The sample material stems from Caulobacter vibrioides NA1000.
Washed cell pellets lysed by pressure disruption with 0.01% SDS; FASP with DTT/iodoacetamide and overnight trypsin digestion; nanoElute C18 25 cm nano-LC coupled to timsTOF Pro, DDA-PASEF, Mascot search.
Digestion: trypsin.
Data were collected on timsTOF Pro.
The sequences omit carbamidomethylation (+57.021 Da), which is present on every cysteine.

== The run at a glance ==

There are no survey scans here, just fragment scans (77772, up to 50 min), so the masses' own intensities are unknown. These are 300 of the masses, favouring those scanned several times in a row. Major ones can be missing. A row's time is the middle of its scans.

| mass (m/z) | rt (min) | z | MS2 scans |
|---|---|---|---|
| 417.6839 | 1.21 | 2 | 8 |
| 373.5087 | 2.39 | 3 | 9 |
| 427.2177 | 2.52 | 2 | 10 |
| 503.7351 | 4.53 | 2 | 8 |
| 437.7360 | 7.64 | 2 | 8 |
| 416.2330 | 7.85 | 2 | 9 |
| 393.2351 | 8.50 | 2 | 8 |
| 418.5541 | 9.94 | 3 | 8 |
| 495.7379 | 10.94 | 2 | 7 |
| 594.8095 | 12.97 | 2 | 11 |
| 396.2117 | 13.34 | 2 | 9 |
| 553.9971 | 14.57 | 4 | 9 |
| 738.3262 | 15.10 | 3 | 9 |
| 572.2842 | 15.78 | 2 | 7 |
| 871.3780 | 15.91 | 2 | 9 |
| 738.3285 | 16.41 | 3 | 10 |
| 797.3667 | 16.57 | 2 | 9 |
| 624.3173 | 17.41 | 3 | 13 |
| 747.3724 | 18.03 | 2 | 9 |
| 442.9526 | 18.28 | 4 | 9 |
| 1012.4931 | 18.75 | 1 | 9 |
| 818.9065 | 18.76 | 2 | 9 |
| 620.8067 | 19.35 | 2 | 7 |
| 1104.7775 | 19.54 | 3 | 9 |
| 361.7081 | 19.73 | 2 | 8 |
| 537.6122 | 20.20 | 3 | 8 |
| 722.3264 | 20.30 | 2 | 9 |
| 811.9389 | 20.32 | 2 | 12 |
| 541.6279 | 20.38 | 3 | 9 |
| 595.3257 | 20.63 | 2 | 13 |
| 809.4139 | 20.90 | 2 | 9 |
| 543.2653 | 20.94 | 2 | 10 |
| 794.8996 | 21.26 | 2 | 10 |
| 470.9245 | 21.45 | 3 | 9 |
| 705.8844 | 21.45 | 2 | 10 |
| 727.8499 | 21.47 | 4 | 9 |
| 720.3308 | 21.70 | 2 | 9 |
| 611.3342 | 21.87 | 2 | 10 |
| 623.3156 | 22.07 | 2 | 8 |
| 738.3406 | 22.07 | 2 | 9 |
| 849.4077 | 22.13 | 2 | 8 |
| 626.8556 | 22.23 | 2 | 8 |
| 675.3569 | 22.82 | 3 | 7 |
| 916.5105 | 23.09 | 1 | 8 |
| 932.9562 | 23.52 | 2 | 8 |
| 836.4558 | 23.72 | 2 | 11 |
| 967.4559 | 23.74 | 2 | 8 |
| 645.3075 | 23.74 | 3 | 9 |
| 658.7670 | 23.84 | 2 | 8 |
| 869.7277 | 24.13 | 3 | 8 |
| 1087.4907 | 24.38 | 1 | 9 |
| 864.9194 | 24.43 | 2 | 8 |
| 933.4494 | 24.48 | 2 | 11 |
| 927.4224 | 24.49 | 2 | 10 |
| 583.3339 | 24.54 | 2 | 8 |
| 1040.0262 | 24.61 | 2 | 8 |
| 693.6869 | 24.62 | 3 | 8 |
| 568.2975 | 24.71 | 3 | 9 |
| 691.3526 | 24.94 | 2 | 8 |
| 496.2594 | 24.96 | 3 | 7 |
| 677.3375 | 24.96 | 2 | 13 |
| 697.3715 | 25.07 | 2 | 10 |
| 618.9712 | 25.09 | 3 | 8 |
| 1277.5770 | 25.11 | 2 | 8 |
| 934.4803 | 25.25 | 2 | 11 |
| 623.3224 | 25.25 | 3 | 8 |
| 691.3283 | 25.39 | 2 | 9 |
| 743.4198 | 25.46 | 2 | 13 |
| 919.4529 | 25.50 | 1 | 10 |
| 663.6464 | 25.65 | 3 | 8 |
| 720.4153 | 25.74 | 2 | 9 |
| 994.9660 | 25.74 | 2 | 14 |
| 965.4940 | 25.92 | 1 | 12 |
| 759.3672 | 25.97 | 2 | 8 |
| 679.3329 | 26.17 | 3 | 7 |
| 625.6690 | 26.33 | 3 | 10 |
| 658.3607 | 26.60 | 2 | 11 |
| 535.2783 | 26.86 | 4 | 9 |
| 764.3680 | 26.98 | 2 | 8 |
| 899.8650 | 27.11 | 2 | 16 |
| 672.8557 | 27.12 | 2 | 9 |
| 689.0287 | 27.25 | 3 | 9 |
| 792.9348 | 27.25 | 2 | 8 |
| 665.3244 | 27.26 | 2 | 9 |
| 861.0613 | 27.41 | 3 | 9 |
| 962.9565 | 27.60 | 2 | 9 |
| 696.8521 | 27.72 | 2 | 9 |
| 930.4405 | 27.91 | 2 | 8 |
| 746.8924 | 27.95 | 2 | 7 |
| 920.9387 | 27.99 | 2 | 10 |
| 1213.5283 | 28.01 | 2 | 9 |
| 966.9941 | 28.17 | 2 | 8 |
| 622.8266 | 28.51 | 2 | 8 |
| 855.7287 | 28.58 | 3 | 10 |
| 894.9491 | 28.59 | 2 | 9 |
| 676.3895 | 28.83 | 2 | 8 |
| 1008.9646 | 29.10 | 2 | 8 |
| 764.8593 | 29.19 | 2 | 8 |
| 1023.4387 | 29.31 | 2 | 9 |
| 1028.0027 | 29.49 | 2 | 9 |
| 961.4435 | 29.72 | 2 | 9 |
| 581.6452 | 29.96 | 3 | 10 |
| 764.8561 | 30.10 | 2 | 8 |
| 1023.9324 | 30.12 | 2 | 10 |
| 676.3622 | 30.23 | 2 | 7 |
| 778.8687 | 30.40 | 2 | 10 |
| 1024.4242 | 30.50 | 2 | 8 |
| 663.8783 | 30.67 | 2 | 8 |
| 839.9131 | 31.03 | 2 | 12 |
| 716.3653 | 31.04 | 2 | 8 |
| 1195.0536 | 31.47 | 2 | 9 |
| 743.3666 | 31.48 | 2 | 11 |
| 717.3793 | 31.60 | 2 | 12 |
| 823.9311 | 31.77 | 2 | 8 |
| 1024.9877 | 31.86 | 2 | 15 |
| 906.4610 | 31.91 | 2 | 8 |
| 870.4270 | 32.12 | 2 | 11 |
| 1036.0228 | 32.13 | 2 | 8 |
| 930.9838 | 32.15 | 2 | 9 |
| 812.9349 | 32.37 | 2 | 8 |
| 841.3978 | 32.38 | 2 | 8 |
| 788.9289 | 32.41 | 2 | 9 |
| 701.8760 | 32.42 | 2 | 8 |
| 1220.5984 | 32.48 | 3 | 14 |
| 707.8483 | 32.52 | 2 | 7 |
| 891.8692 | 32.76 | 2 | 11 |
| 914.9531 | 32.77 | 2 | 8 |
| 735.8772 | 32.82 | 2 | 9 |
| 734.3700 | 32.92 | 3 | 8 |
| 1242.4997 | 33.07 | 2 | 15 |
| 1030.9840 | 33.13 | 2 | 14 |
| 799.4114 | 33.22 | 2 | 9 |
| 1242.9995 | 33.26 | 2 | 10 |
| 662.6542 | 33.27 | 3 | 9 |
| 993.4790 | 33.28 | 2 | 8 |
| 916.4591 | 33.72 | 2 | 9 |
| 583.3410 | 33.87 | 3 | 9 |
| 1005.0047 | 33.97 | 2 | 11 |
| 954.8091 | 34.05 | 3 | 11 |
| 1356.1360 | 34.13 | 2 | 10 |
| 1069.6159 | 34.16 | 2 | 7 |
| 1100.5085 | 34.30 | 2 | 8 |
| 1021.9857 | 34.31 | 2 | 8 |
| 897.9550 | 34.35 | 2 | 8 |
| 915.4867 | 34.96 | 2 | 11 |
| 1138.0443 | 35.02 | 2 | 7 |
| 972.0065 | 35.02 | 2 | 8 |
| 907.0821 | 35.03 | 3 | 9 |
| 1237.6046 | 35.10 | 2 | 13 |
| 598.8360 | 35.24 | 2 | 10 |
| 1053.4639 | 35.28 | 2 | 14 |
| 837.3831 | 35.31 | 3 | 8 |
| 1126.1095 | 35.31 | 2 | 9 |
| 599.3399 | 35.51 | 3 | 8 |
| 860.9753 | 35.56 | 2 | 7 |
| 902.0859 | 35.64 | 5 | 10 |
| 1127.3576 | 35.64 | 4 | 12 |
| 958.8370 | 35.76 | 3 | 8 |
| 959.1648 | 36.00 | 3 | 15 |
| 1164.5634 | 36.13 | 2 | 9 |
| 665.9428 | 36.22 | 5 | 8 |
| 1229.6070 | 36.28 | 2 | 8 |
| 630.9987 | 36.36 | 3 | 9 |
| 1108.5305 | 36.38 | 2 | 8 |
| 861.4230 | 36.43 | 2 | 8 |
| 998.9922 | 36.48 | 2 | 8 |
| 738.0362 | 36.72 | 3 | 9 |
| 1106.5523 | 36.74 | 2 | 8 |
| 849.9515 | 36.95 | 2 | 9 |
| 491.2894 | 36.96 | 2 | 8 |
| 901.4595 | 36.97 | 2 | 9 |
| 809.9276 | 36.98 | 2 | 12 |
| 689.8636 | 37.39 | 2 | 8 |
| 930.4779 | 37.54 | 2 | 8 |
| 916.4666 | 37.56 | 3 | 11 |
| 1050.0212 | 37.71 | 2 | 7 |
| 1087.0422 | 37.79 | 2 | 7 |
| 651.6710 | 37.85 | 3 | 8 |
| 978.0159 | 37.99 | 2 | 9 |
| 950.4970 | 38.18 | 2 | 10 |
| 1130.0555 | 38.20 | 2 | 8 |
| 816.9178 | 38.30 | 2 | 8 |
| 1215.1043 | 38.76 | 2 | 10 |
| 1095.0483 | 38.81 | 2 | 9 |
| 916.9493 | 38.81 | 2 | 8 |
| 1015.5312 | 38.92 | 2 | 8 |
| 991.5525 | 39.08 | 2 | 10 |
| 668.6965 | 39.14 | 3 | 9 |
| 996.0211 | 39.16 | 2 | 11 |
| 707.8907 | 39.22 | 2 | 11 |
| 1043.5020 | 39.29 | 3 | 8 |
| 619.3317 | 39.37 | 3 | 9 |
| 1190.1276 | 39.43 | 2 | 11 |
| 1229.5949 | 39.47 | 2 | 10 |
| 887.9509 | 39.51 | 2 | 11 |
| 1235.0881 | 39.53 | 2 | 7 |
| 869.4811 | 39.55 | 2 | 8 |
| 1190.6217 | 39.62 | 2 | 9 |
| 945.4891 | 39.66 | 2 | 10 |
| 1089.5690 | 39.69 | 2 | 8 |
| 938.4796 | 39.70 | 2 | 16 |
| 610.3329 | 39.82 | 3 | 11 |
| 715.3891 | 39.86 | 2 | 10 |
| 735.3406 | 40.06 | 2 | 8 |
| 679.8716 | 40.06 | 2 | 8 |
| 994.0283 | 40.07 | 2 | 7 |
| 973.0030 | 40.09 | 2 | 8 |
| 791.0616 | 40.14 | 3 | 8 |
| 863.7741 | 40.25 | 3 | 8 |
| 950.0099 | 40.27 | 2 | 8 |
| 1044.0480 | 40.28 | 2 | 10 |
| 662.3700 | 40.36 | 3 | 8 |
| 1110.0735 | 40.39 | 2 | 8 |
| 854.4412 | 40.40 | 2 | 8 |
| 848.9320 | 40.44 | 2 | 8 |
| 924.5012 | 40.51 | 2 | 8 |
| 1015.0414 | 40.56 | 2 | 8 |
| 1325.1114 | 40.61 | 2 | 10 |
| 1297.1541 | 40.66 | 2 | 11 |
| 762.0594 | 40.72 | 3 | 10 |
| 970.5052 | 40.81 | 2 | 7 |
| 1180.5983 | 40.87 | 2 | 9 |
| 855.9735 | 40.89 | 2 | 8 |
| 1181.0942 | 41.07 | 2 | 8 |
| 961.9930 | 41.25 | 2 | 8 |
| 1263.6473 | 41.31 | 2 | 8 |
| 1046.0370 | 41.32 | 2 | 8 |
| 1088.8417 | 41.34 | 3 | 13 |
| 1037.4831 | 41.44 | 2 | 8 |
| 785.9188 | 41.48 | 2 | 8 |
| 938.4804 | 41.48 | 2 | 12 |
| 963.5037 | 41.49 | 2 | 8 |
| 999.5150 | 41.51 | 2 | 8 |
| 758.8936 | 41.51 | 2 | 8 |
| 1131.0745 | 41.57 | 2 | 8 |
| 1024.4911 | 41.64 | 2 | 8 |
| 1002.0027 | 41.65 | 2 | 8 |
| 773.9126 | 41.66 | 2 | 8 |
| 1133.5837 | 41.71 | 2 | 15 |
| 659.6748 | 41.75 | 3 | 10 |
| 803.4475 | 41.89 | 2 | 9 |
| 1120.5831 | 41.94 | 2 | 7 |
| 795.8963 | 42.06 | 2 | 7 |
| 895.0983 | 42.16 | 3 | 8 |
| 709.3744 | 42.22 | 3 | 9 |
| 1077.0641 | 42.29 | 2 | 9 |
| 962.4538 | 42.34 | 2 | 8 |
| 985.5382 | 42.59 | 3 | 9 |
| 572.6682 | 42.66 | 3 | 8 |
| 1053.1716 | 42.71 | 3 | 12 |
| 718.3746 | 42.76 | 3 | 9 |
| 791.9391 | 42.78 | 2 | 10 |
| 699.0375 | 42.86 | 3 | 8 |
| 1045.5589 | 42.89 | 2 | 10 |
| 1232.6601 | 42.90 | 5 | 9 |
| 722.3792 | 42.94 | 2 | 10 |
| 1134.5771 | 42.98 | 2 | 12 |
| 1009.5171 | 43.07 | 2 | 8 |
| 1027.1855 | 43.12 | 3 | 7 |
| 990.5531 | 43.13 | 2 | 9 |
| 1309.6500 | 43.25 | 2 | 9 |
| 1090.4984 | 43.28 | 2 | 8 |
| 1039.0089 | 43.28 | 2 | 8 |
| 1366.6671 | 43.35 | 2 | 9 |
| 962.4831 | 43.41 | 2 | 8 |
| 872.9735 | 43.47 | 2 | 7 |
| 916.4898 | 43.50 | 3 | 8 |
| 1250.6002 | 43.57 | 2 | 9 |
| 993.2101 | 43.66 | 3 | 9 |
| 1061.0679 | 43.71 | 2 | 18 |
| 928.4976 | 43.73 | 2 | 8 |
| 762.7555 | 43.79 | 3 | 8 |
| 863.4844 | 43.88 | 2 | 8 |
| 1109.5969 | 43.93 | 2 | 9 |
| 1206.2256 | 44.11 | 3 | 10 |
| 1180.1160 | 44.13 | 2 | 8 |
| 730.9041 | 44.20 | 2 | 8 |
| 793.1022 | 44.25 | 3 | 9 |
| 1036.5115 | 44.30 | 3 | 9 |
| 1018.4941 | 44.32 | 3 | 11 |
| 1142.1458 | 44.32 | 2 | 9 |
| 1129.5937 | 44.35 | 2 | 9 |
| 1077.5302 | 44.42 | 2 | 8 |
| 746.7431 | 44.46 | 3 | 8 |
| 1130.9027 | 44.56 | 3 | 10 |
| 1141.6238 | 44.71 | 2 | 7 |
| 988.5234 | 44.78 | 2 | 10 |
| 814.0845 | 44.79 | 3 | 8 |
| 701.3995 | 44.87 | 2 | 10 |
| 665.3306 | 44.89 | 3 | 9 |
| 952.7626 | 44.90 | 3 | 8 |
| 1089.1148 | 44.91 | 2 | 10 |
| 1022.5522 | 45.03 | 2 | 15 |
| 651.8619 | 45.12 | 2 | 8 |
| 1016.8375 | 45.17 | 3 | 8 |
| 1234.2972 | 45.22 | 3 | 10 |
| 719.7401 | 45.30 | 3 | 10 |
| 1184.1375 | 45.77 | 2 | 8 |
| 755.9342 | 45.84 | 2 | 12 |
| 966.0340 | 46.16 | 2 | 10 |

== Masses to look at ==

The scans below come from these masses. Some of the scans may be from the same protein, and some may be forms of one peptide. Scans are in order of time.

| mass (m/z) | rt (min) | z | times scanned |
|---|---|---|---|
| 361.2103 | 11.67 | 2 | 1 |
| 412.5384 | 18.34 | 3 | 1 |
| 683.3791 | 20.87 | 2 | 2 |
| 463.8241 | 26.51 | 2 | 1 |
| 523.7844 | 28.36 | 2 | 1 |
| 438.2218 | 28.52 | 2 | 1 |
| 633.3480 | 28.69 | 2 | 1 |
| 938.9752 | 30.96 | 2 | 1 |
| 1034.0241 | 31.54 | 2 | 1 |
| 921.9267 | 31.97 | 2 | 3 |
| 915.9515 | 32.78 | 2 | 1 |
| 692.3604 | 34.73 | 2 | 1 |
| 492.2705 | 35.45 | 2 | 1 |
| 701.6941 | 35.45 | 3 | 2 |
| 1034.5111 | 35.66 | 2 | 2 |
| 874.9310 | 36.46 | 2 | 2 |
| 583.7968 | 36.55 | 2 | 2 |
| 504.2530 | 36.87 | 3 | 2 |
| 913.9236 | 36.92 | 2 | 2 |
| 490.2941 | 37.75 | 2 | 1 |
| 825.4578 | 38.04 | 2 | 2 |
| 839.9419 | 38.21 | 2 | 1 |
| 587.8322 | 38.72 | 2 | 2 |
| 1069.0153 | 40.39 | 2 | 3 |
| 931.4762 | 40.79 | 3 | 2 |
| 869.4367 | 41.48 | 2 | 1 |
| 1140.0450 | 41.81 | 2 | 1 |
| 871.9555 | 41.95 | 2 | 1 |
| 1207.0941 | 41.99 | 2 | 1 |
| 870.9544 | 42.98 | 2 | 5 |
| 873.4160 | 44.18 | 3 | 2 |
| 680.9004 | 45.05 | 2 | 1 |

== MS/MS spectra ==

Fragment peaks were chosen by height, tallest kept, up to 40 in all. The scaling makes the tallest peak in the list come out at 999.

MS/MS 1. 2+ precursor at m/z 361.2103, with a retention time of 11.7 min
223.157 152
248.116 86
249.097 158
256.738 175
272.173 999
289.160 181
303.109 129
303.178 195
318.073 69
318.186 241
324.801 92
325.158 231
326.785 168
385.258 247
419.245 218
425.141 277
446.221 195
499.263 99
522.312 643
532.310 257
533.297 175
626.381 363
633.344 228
ID: LAHAGPR
Confidence: 60%
Protein: Periplasmic multidrug efflux lipoprotein (CCNA_01865, A0A0H3C8Z7), if the peptide is right
Fragment matches: 272.173 is y2

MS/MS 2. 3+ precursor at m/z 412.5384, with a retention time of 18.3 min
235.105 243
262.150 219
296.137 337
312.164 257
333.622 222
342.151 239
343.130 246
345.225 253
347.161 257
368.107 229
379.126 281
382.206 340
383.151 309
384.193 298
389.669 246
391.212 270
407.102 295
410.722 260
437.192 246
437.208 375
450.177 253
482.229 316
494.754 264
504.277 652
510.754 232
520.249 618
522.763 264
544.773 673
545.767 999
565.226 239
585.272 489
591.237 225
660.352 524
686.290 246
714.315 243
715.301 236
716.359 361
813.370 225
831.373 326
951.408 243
ID: FTRDPDEISR
Confidence: 99%
Protein: HATPase superfamily protein (CCNA_01083, A0A0H3C7A1)
Fragment matches: 262.150 is y2 | 504.277 is y4 | 716.359 is y6 | 831.373 is y7 | 544.773 is y9^2 | 520.249 is b4 | 813.370 is y7-H2O | 714.315 is b6-H2O | 715.301 is b6-NH3

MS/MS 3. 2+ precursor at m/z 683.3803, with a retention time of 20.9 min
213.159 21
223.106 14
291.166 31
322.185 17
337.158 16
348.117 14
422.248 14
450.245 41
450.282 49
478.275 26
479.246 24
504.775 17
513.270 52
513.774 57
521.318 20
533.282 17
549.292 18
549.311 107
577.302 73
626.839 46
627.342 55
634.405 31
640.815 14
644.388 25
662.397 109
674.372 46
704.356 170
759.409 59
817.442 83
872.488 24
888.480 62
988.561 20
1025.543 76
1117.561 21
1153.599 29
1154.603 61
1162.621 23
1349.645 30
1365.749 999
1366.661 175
ID: LVGAHALPQTSSGK
Confidence: 99%
Protein: Putative acyl-CoA synthetase CCNA_01223 (CCNA_01223, A0A0H3C605)
Fragment matches: 291.166 is y3 | 479.246 is y5 | 704.356 is y7 | 817.442 is y8 | 888.480 is y9 | 1025.543 is y10 | 513.270 is y10^2 | 1153.599 is y12 | 577.302 is y12^2 | 626.839 is y13^2 | 213.159 is b2 | 478.275 is b5 | 549.311 is b6 | 662.397 is b7 | 988.561 is b10 | 1162.621 is b12 | 644.388 is b7-H2O | 450.282 is a5 | 521.318 is a6 | 634.405 is a7 | 674.372 is prec-H2O^2 | 1365.749 is prec | 322.185 is internal-HAL | 513.774 is y10^2+i | 627.342 is y13^2+i

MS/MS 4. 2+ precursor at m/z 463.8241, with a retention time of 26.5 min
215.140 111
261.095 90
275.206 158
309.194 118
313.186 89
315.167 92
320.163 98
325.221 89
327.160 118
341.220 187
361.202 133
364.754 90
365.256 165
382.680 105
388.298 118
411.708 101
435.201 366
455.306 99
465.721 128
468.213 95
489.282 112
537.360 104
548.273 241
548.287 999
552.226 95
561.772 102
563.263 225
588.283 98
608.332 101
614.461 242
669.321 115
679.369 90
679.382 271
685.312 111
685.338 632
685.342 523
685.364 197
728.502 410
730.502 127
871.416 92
ID: VVNIILKK
Confidence: 98%
Protein: TonB-dependent outer membrane receptor (CCNA_02106, A0A0H3C874)
Fragment matches: 275.206 is y2 | 388.298 is y3 | 614.461 is y5 | 728.502 is y6 | 364.754 is y6^2 | 313.186 is b3 | 455.306 is prec-NH3^2

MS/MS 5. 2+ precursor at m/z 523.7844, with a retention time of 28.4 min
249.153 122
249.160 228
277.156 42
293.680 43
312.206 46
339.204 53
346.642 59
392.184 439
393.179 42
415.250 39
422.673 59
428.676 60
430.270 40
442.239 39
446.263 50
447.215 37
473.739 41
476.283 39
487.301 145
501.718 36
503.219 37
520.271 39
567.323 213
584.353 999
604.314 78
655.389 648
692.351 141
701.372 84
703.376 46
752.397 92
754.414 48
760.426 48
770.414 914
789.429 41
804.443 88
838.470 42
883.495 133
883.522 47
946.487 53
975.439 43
ID: YIDAPGALAR
Confidence: 99%
Protein: TonB-dependent outer membrane receptor (CCNA_02106, A0A0H3C874)
Fragment matches: 430.270 is y4 | 487.301 is y5 | 584.353 is y6 | 655.389 is y7 | 770.414 is y8 | 883.495 is y9 | 277.156 is b2 | 392.184 is b3 | 567.323 is y6-NH3 | 752.397 is y8-H2O | 249.160 is a2 | 339.204 is internal-PGAL

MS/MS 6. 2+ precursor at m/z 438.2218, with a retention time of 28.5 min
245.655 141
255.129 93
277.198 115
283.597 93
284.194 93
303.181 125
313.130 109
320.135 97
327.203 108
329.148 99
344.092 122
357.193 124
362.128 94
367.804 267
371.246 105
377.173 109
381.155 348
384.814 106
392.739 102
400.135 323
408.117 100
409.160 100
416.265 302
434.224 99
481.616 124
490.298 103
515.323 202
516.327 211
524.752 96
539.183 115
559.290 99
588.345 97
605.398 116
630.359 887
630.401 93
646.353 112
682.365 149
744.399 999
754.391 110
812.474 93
ID: no confident match

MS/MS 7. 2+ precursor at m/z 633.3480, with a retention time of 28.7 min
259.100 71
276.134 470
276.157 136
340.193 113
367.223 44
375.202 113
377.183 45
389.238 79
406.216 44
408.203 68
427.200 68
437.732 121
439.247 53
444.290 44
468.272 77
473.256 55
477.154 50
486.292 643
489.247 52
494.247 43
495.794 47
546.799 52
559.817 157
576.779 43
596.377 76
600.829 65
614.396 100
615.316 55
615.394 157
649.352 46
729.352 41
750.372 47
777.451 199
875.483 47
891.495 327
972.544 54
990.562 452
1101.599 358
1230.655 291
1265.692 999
ID: FQVNYKPLEK
Confidence: 99%
Protein: TonB-dependent outer membrane receptor (CCNA_02106, A0A0H3C874)
Fragment matches: 276.157 is y2 | 389.238 is y3 | 486.292 is y4 | 614.396 is y5 | 777.451 is y6 | 891.495 is y7 | 990.562 is y8 | 559.817 is y9^2 | 276.134 is b2 | 375.202 is b3 | 489.247 is b4 | 596.377 is y5-H2O | 437.732 is y7-NH3^2 | 1101.599 is y9-NH3 | 972.544 is b8-H2O | 1265.692 is prec | 377.183 is internal-VNY

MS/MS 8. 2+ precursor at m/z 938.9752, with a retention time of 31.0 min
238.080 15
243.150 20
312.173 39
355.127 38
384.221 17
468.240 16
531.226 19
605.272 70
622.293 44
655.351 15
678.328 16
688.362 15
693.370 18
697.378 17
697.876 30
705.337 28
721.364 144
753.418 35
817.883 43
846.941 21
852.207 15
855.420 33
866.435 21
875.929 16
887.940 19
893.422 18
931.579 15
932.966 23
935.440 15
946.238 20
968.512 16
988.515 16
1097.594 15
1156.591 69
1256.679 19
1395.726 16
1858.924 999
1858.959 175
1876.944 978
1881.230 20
ID: QGADLHVSTINQMVAHR
Confidence: 90%
Protein: Aminotransferase class I family protein (CCNA_02244, A0A0H3C9C3)
Fragment matches: 312.173 is y2 | 855.420 is y7 | 968.512 is y8 | 1156.591 is y10 | 753.418 is y13^2 | 622.293 is b6 | 721.364 is b7 | 688.362 is y12-NH3^2 | 866.435 is y16-NH3^2 | 355.127 is b4-NH3 | 605.272 is b6-NH3 | 693.370 is a7 | 1876.944 is prec

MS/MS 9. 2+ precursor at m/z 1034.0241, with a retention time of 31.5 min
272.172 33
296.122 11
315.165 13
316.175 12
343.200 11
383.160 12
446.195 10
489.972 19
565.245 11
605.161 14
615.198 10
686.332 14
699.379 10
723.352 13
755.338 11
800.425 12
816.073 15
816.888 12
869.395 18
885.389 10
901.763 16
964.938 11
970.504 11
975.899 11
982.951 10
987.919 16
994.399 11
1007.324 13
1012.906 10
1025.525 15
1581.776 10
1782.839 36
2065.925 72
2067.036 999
ID: VKDEGPNEVEGLTIQADPR
Confidence: 90%
Protein: TonB-dependent outer membrane receptor (CCNA_02106, A0A0H3C874)
Fragment matches: 272.172 is y2 | 699.379 is y6 | 800.425 is y7 | 343.200 is b3 | 869.395 is b8 | 2067.036 is prec

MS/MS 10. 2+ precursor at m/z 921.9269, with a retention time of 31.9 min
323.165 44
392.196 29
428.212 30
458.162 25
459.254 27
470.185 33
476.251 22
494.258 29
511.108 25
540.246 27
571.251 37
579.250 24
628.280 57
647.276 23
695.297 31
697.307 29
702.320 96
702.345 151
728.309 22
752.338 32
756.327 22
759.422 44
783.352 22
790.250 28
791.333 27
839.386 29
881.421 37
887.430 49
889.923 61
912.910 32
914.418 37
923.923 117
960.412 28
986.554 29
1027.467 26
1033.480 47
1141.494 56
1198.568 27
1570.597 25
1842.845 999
ID: GPSVM[+15.9949]SAYFANPEETAR
Confidence: 90%
Protein: Putative acyl-CoA synthetase CCNA_01223 (CCNA_01223, A0A0H3C605)
Fragment matches: 476.251 is y4 | 702.345 is y6 | 887.430 is y8 | 1027.467 is b10 | 1141.494 is b11 | 628.280 is b7-H2O | 791.333 is b8-H2O | 889.923 is prec-CH4SO^2 | 912.910 is prec-H2O^2 | 1842.845 is prec

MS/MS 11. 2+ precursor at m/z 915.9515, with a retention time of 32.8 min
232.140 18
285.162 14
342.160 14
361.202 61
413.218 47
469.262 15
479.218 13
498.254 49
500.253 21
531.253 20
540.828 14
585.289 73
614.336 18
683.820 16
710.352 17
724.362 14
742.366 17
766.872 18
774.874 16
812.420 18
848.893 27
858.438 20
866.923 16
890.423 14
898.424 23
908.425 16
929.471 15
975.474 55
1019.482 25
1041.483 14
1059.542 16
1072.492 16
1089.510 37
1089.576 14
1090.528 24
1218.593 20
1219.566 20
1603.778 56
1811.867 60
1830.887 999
ID: VQGQSLENYNLSHWR
Confidence: 99%
Protein: Putative acyl-CoA synthetase CCNA_01223 (CCNA_01223, A0A0H3C605)
Fragment matches: 361.202 is y2 | 498.254 is y3 | 585.289 is y4 | 812.420 is y6 | 975.474 is y7 | 1089.510 is y8 | 1603.778 is y13 | 413.218 is b4 | 500.253 is b5 | 742.366 is b7 | 1019.482 is b9 | 1072.492 is y8-NH3 | 724.362 is b7-H2O | 1830.887 is prec

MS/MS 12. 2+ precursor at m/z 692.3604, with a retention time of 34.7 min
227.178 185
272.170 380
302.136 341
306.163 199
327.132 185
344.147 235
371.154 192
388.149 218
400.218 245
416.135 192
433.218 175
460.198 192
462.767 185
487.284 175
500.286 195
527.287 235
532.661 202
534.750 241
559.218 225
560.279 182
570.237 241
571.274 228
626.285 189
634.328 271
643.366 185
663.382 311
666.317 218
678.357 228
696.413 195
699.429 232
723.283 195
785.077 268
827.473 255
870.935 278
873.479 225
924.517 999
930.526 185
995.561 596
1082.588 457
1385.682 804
ID: TEASAPLIDVDPR
Confidence: 45%
Alternative assignments: TEASAPIIDVDPR [45%]
The I/L forms fit the peaks equally well.
Protein: UPF0434 protein CCNA_00107 (CCNA_00107, B8GXJ8)
Fragment matches for the leading candidate: 272.170 is y2 | 827.473 is y7 | 924.517 is y8 | 462.767 is y8^2 | 995.561 is y9 | 1082.588 is y10 | 302.136 is b3 | 460.198 is b5 | 371.154 is b4-H2O

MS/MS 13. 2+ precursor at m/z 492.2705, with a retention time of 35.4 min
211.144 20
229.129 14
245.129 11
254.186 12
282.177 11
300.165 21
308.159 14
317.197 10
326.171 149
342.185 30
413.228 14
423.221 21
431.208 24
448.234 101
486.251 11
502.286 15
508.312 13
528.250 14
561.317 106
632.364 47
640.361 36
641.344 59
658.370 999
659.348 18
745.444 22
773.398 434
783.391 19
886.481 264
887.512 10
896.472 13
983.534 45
ID: PLDPLMAAR
Confidence: 99%
Protein: Lipoprotein (CCNA_02597, A0A0H3C9H7)
Fragment matches: 448.234 is y4 | 561.317 is y5 | 658.370 is y6 | 773.398 is y7 | 886.481 is y8 | 211.144 is b2 | 326.171 is b3 | 423.221 is b4 | 229.129 is y2-NH3 | 300.165 is y3-NH3 | 431.208 is y4-NH3 | 641.344 is y6-NH3 | 308.159 is b3-H2O | 983.534 is prec | 245.129 is internal-LM | 342.185 is internal-PLM

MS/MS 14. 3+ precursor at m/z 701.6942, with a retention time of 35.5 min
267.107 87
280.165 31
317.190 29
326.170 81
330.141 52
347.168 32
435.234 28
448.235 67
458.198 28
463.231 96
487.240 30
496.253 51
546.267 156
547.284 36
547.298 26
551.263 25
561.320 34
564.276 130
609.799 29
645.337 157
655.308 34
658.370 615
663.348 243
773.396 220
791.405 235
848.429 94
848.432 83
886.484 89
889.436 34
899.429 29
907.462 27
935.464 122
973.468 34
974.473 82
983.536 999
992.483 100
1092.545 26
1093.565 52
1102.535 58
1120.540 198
Compared with scan 13, the neutral mass is about 1119.53 Da heavier. Shared peaks include that scan's y4, y5, y6, y7 and y8.
ID: HEPVTVQGSGQPLDPLMAAR
Confidence: 99%
Protein: Lipoprotein (CCNA_02597, A0A0H3C9H7)
Fragment matches: 317.190 is y3 | 448.235 is y4 | 561.320 is y5 | 658.370 is y6 | 773.396 is y7 | 886.484 is y8 | 983.536 is y9 | 267.107 is b2 | 463.231 is b4 | 564.276 is b5 | 663.348 is b6 | 791.405 is b7 | 848.429 is b8 | 935.464 is b9 | 992.483 is b10 | 1120.540 is b11 | 435.234 is y8-NH3^2 | 547.298 is y10-H2O^2 | 546.267 is b5-H2O | 645.337 is b6-H2O | 974.473 is b10-H2O | 1102.535 is b11-H2O | 907.462 is a9 | 1092.545 is a11 | 326.170 is internal-EPV | 330.141 is internal-QGSG

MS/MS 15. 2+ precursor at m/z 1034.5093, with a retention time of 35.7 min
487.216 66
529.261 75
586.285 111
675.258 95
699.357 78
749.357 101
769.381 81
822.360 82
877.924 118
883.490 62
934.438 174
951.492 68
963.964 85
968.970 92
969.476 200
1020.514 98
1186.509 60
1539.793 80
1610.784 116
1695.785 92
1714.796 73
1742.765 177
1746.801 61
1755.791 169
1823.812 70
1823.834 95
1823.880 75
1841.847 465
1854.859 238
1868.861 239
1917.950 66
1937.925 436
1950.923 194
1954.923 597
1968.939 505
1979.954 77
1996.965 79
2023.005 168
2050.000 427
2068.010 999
ID: unassigned

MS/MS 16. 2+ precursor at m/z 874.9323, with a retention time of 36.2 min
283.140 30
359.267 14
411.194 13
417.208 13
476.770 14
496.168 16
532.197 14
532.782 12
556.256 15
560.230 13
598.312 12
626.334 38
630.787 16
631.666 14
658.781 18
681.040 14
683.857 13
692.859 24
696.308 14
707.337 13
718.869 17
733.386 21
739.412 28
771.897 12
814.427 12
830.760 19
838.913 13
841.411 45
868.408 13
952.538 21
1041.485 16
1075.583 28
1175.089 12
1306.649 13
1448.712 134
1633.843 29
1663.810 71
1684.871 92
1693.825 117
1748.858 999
ID: DGKPM[+15.9949]ETIQDMAGLVK
Confidence: 90%
Protein: NADH-quinone oxidoreductase subunit N (nuoN, A0A0H3CAW8)
Fragment matches: 359.267 is y3 | 733.386 is y7 | 1075.583 is y10 | 1448.712 is y13 | 1633.843 is y15 | 283.140 is b3-H2O | 658.781 is b12-NH3^2 | 1748.858 is prec

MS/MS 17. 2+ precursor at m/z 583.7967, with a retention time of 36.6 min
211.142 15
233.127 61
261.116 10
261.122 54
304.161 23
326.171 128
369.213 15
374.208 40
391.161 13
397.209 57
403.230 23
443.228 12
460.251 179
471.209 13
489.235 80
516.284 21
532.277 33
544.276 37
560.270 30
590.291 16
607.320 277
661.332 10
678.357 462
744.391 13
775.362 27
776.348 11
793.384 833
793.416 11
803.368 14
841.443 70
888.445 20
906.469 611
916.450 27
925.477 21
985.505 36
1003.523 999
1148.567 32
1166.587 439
ID: YPLDAFGVER
Confidence: 99%
Protein: Lipoprotein (CCNA_02597, A0A0H3C9H7)
Fragment matches: 304.161 is y2 | 403.230 is y3 | 460.251 is y4 | 607.320 is y5 | 678.357 is y6 | 793.384 is y7 | 906.469 is y8 | 1003.523 is y9 | 261.122 is b2 | 374.208 is b3 | 489.235 is b4 | 560.270 is b5 | 443.228 is y4-NH3 | 590.291 is y5-NH3 | 661.332 is y6-NH3 | 985.505 is y9-H2O | 233.127 is a2 | 532.277 is a5 | 1166.587 is prec | 326.171 is internal-PLD | 391.161 is internal-DAFG | 397.209 is internal-PLDA | 544.276 is internal-PLDAF

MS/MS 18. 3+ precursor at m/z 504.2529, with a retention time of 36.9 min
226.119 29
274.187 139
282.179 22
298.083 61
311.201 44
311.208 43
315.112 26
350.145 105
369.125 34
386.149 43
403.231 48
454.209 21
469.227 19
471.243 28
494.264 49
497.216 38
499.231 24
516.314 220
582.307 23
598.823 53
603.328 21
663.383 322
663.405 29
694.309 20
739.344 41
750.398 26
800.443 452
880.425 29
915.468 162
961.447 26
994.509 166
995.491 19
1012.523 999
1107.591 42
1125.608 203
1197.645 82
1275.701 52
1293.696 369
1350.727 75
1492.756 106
ID: CGPALPDHFLEVR
Confidence: 99%
Protein: Putative acyl-CoA synthetase CCNA_01223 (CCNA_01223, A0A0H3C605)
Fragment matches: 274.187 is y2 | 403.231 is y3 | 516.314 is y4 | 663.383 is y5 | 800.443 is y6 | 915.468 is y7 | 1012.523 is y8 | 1125.608 is y9 | 598.823 is y10^2 | 1293.696 is y11 | 1350.727 is y12 | 315.112 is b3 | 386.149 is b4 | 499.231 is b5 | 994.509 is y8-H2O | 995.491 is y8-NH3 | 1107.591 is y9-H2O | 226.119 is internal-GPA | 282.179 is internal-PAL | 350.145 is internal-PDH | 494.264 is internal-PALPD | 497.216 is internal-PDHF | 739.344 is internal-PDHFLE

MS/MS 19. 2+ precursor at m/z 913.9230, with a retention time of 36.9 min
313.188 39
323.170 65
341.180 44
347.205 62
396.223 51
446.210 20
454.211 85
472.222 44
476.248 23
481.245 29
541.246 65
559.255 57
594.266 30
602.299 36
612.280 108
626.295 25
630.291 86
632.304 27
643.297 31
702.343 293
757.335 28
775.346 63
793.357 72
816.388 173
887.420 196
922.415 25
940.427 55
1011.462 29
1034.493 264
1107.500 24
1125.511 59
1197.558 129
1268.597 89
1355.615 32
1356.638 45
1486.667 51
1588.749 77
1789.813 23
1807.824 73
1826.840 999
Compared with scan 10, this peptide measures about 16.01 Da lighter. Shared peaks include scan 10's y4, y6 and y8. Moved by the same mass: scan 10's b10 to 1011.462, b11 to 1125.511.
ID: GPSVMSAYFANPEETAR
Confidence: 99%
Protein: Putative acyl-CoA synthetase CCNA_01223 (CCNA_01223, A0A0H3C605)
Fragment matches: 347.205 is y3 | 476.248 is y4 | 702.343 is y6 | 816.388 is y7 | 887.420 is y8 | 1034.493 is y9 | 1197.558 is y10 | 1268.597 is y11 | 1355.615 is y12 | 1486.667 is y13 | 341.180 is b4 | 472.222 is b5 | 559.255 is b6 | 630.291 is b7 | 793.357 is b8 | 940.427 is b9 | 1011.462 is b10 | 1125.511 is b11 | 323.170 is b4-H2O | 454.211 is b5-H2O | 541.246 is b6-H2O | 612.280 is b7-H2O | 775.346 is b8-H2O | 922.415 is b9-H2O | 1107.500 is b11-H2O | 313.188 is a4 | 602.299 is a7 | 1826.840 is prec

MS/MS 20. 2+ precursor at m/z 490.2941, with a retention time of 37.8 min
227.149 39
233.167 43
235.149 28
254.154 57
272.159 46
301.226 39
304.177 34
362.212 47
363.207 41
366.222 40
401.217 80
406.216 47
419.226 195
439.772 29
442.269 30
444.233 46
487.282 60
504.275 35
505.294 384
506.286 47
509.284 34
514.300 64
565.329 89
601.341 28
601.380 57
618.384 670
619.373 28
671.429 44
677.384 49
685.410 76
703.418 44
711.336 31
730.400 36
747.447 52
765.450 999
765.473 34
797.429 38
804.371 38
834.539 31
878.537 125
ID: TLFLGTLSK
Confidence: 99%
Protein: Aminotransferase class I family protein (CCNA_02244, A0A0H3C9C3)
Fragment matches: 505.294 is y5 | 618.384 is y6 | 765.450 is y7 | 878.537 is y8 | 439.772 is y8^2 | 362.212 is b3 | 487.282 is y5-H2O | 747.447 is y7-H2O | 514.300 is b5-H2O | 272.159 is internal-LGT

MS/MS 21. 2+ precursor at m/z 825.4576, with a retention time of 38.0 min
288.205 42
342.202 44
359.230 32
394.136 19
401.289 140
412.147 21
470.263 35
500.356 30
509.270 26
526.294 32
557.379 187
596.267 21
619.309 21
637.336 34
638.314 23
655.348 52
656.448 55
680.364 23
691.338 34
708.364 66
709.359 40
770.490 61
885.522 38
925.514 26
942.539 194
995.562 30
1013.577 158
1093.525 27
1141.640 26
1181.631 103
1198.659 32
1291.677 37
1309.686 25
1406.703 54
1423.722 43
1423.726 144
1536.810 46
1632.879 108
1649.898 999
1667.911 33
ID: no peptide assigned

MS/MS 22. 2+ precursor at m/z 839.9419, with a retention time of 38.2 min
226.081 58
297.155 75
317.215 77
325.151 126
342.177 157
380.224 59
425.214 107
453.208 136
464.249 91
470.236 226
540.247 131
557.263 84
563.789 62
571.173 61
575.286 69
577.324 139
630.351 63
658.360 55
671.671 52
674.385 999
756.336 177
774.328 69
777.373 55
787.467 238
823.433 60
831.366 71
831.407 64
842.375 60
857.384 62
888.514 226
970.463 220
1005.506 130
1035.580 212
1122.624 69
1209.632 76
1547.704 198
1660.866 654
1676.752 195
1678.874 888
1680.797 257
ID: QNVQSSFTLPLTSTR
Confidence: 99%
Protein: TonB-dependent outer membrane receptor (CCNA_02106, A0A0H3C874)
Fragment matches: 464.249 is y4 | 577.324 is y5 | 674.385 is y6 | 787.467 is y7 | 888.514 is y8 | 1035.580 is y9 | 1122.624 is y10 | 1209.632 is y11 | 342.177 is b3 | 470.236 is b4 | 557.263 is b5 | 1005.506 is b9 | 226.081 is b2-NH3 | 325.151 is b3-NH3 | 453.208 is b4-NH3 | 540.247 is b5-NH3 | 774.328 is b7-NH3 | 1678.874 is prec

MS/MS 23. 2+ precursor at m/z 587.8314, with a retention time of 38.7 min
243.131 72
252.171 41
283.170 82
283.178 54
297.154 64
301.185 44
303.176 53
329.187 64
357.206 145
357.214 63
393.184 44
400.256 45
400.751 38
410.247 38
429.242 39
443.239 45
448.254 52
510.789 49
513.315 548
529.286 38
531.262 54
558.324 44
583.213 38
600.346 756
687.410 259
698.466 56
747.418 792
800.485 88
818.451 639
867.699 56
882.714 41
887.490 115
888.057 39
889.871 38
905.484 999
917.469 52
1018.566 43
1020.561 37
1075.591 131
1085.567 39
ID: VGLSAFSPLAGR
Confidence: 99%
Protein: TonB-dependent outer membrane receptor (CCNA_02106, A0A0H3C874)
Fragment matches: 303.176 is y3 | 513.315 is y5 | 600.346 is y6 | 747.418 is y7 | 818.451 is y8 | 905.484 is y9 | 1018.566 is y10 | 1075.591 is y11 | 357.214 is b4 | 252.171 is b3-H2O

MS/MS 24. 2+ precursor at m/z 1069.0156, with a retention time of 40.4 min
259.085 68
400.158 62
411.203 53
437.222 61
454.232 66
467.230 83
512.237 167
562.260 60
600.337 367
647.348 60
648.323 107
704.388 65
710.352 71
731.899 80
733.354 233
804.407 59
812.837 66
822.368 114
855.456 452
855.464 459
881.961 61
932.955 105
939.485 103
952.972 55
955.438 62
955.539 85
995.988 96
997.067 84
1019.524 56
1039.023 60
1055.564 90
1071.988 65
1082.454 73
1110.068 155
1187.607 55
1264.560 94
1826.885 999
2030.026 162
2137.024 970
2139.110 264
ID: FYPGDEIEMTVPSAPELNK
Confidence: 90%
Protein: Polysaccharide secretin protein hfsD (hfsD, A0A0H3C9A5)
Fragment matches: 600.337 is y5 | 855.456 is y8 | 1055.564 is y10 | 1826.885 is y17 | 822.368 is b7 | 1082.454 is b9 | 1264.560 is b11-H2O | 2137.024 is prec | 454.232 is internal-PELN | 512.237 is internal-PGDEI

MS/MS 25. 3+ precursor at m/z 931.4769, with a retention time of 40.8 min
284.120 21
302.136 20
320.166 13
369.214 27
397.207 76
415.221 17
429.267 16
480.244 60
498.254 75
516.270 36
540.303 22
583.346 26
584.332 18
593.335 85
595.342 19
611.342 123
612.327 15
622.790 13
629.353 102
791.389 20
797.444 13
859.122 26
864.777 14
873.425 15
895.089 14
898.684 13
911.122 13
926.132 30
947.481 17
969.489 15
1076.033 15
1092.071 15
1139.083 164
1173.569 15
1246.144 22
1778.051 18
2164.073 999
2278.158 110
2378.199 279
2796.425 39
ID: EATITLPETVRPALGSSAQAFGFEGDK
Confidence: 60%
Protein: Periplasmic multidrug efflux lipoprotein (CCNA_01865, A0A0H3C8Z7), if the peptide is right
Fragment matches: 791.389 is y16^2 | 969.489 is y19^2 | 2164.073 is y21 | 1139.083 is y22^2 | 2378.199 is y23 | 1246.144 is y24^2 | 302.136 is b3 | 415.221 is b4 | 516.270 is b5 | 629.353 is b6 | 284.120 is b3-H2O | 397.207 is b4-H2O | 498.254 is b5-H2O | 611.342 is b6-H2O

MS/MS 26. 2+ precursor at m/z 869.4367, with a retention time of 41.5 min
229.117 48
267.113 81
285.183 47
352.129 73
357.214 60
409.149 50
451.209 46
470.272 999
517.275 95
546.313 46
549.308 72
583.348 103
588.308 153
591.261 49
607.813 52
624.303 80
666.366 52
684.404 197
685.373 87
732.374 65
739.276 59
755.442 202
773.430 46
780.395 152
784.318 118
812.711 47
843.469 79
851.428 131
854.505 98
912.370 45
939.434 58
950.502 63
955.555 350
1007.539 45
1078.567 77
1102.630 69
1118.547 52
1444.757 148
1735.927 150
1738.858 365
ID: no reliable match
Some peaks fit a peptide that may have been co-isolated: MYGGPMFTVATLPPTR (2+), giving 470.272 is y4 | 684.404 is y6 | 755.442 is y7 | 784.318 is b7 | 854.505 is y8 | 955.555 is y9 | 1102.630 is y10 | 1444.757 is y14

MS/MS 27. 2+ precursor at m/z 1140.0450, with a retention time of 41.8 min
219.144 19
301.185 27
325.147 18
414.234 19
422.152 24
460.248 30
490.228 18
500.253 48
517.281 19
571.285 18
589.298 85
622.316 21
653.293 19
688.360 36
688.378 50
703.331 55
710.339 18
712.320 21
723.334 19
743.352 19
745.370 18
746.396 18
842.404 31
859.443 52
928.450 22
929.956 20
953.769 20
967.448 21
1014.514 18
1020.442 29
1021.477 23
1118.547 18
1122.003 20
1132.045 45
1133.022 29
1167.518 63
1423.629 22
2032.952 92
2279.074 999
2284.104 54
ID: VFVGGEVGNPGVFDMAGDGDALR
Confidence: 90%
Protein: Polysaccharide secretin protein hfsD (hfsD, A0A0H3C9A5)
Fragment matches: 703.331 is y7 | 1020.442 is y10 | 1167.518 is y11 | 967.448 is y20^2 | 2032.952 is y21 | 460.248 is b5 | 589.298 is b6 | 688.360 is b7 | 859.443 is b9 | 653.293 is y13-H2O^2 | 571.285 is b6-H2O | 842.404 is b9-NH3 | 2279.074 is prec

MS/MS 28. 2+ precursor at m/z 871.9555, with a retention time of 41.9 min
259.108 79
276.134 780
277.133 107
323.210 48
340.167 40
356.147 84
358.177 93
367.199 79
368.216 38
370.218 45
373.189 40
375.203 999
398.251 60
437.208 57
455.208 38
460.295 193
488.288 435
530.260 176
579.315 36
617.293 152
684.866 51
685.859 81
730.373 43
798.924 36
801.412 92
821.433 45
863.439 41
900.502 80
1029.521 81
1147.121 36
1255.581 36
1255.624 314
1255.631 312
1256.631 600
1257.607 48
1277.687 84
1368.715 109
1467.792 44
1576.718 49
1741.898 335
ID: FQVLPEEVALSYGYK
Confidence: 99%
Protein: TonB-dependent outer membrane receptor (CCNA_02106, A0A0H3C874)
Fragment matches: 367.199 is y3 | 530.260 is y4 | 617.293 is y5 | 730.373 is y6 | 801.412 is y7 | 1029.521 is y9 | 1255.624 is y11 | 1368.715 is y12 | 684.866 is y12^2 | 1467.792 is y13 | 276.134 is b2 | 375.203 is b3 | 488.288 is b4 | 259.108 is b2-NH3 | 358.177 is b3-NH3 | 460.295 is a4 | 863.439 is prec-NH3^2 | 356.147 is internal-PEE

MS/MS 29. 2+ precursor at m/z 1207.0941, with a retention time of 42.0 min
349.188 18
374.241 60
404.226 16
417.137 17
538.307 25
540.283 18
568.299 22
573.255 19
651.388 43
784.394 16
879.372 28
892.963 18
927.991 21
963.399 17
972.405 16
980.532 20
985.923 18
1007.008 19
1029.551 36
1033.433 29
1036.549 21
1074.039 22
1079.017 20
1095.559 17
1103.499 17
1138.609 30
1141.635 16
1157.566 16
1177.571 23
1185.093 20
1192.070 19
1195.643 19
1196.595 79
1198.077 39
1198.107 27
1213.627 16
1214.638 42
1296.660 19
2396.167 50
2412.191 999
ID: none found

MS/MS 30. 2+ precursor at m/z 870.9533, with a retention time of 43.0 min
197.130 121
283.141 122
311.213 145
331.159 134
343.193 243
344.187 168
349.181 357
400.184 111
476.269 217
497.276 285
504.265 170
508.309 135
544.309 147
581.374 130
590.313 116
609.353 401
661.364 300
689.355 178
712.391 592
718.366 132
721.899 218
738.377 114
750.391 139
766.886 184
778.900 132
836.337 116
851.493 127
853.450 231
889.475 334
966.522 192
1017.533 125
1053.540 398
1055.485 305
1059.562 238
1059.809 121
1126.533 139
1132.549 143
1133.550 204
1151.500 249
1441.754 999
ID: EGLPVLDQLDGAAISSR
Confidence: 90%
Protein: TonB-dependent outer membrane receptor (CCNA_02106, A0A0H3C874)
Fragment matches: 349.181 is y3 | 661.364 is y7 | 889.475 is y9 | 1017.533 is y10 | 1132.549 is y11 | 1441.754 is y14 | 609.353 is b6 | 712.391 is y14-H2O^2

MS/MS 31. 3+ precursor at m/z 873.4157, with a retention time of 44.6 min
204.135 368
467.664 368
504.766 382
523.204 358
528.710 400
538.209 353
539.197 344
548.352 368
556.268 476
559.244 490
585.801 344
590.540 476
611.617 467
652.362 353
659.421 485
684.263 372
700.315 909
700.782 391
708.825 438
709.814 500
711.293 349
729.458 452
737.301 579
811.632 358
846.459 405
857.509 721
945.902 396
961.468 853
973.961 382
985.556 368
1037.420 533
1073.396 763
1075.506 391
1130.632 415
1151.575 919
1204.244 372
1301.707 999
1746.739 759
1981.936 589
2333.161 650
ID: DGM[+15.9949]PCGPDNIMLTAGSQQALDLIGK
Confidence: 80%
Alternative assignments: DGMPCGPDNIM[+15.9949]LTAGSQQALDLIGK [10%]
The doubt is over which residue is modified.
Protein: Aminotransferase class I family protein (CCNA_02244, A0A0H3C9C3)
Fragment matches for the leading candidate: 204.135 is y2 | 729.458 is y7 | 857.509 is y8 | 985.556 is y9 | 1301.707 is y13 | 1073.396 is b10

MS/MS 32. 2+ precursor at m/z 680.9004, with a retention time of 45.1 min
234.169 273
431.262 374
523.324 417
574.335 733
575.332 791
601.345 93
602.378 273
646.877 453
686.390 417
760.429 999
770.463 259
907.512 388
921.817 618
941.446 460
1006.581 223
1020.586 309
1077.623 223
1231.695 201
ID: IGIGLFSVSQLAR
Confidence: 90%
Protein: HATPase superfamily protein (CCNA_01083, A0A0H3C7A1)
Fragment matches: 574.335 is y5 | 760.429 is y7 | 907.512 is y8 | 1020.586 is y9 | 1077.623 is y10

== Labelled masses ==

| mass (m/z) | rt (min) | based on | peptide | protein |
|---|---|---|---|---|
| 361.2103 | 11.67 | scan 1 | LAHAGPR (uncertain) | Periplasmic multidrug efflux lipoprotein (A0A0H3C8Z7), if the peptide is right |
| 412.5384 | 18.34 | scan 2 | FTRDPDEISR | HATPase superfamily protein (A0A0H3C7A1) |
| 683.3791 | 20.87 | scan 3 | LVGAHALPQTSSGK | CCNA_01223 |
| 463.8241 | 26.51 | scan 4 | VVNIILKK | TonB-dependent outer membrane receptor (A0A0H3C874) |
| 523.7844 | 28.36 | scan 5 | YIDAPGALAR | TonB-dependent outer membrane receptor (A0A0H3C874) |
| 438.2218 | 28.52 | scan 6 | unknown | - |
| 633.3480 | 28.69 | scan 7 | FQVNYKPLEK | TonB-dependent outer membrane receptor (A0A0H3C874) |
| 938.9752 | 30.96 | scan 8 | QGADLHVSTINQMVAHR | Aminotransferase class I family protein (A0A0H3C9C3) |
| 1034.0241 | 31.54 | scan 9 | VKDEGPNEVEGLTIQADPR | TonB-dependent outer membrane receptor (A0A0H3C874) |
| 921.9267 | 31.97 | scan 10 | GPSVM[+15.9949]SAYFANPEETAR | CCNA_01223 |
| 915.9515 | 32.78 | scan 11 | VQGQSLENYNLSHWR | CCNA_01223 |
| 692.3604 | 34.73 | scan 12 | TEASAPLIDVDPR (I or L uncertain) | CCNA_00107 |
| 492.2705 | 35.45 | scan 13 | PLDPLMAAR | Lipoprotein (A0A0H3C9H7) |
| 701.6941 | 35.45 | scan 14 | HEPVTVQGSGQPLDPLMAAR | Lipoprotein (A0A0H3C9H7) |
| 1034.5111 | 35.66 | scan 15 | unknown | - |
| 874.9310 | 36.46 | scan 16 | DGKPM[+15.9949]ETIQDMAGLVK | nuoN |
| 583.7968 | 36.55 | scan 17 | YPLDAFGVER | Lipoprotein (A0A0H3C9H7) |
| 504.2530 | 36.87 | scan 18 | CGPALPDHFLEVR | CCNA_01223 |
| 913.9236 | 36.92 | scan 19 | GPSVMSAYFANPEETAR | CCNA_01223 |
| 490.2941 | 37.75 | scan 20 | TLFLGTLSK | Aminotransferase class I family protein (A0A0H3C9C3) |
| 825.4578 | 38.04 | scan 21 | unknown | - |
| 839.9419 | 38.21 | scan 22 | QNVQSSFTLPLTSTR | TonB-dependent outer membrane receptor (A0A0H3C874) |
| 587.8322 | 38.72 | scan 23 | VGLSAFSPLAGR | TonB-dependent outer membrane receptor (A0A0H3C874) |
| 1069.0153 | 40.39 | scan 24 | FYPGDEIEMTVPSAPELNK | hfsD |
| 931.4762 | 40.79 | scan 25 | EATITLPETVRPALGSSAQAFGFEGDK (uncertain) | Periplasmic multidrug efflux lipoprotein (A0A0H3C8Z7), if the peptide is right |
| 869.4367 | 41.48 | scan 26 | unknown | - |
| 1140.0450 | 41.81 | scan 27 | VFVGGEVGNPGVFDMAGDGDALR | hfsD |
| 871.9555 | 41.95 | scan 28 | FQVLPEEVALSYGYK | TonB-dependent outer membrane receptor (A0A0H3C874) |
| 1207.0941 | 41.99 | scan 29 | unknown | - |
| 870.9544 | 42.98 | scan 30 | EGLPVLDQLDGAAISSR | TonB-dependent outer membrane receptor (A0A0H3C874) |
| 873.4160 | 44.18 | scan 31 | DGM[+15.9949]PCGPDNIMLTAGSQQALDLIGK (site uncertain) | Aminotransferase class I family protein (A0A0H3C9C3) |
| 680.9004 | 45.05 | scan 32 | IGIGLFSVSQLAR | HATPase superfamily protein (A0A0H3C7A1) |

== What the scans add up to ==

- Scans 2 and 32: 2 peptides of HATPase superfamily protein (CCNA_01083, A0A0H3C7A1). These scans cover residues 140-152 and 589-598 of its 663 residues.
- Scans 3, 10, 11, 18 and 19: 4 peptides of Putative acyl-CoA synthetase CCNA_01223 (CCNA_01223, A0A0H3C605). These scans cover residues 287-301, 386-398, 417-433 and 542-555 of its 572 residues.
- Scans 4, 5, 7, 9, 22, 23, 28 and 30: 8 peptides of TonB-dependent outer membrane receptor (CCNA_02106, A0A0H3C874). These scans cover residues 43-61, 137-151, 156-163, 268-279, 356-365, 499-513, 616-625 and 779-795 of its 919 residues.
- Scans 8, 20 and 31: 3 peptides of Aminotransferase class I family protein (CCNA_02244, A0A0H3C9C3). These scans cover residues 109-133, 258-266 and 292-308 of its 425 residues.
- Scans 13, 14 and 17: 3 peptides of Lipoprotein (CCNA_02597, A0A0H3C9H7). These scans cover residues 29-48 and 104-113 of its 126 residues.
- Scans 24 and 27: 2 peptides of Polysaccharide secretin protein hfsD (hfsD, A0A0H3C9A5). These scans cover residues 58-76 and 133-155 of its 246 residues.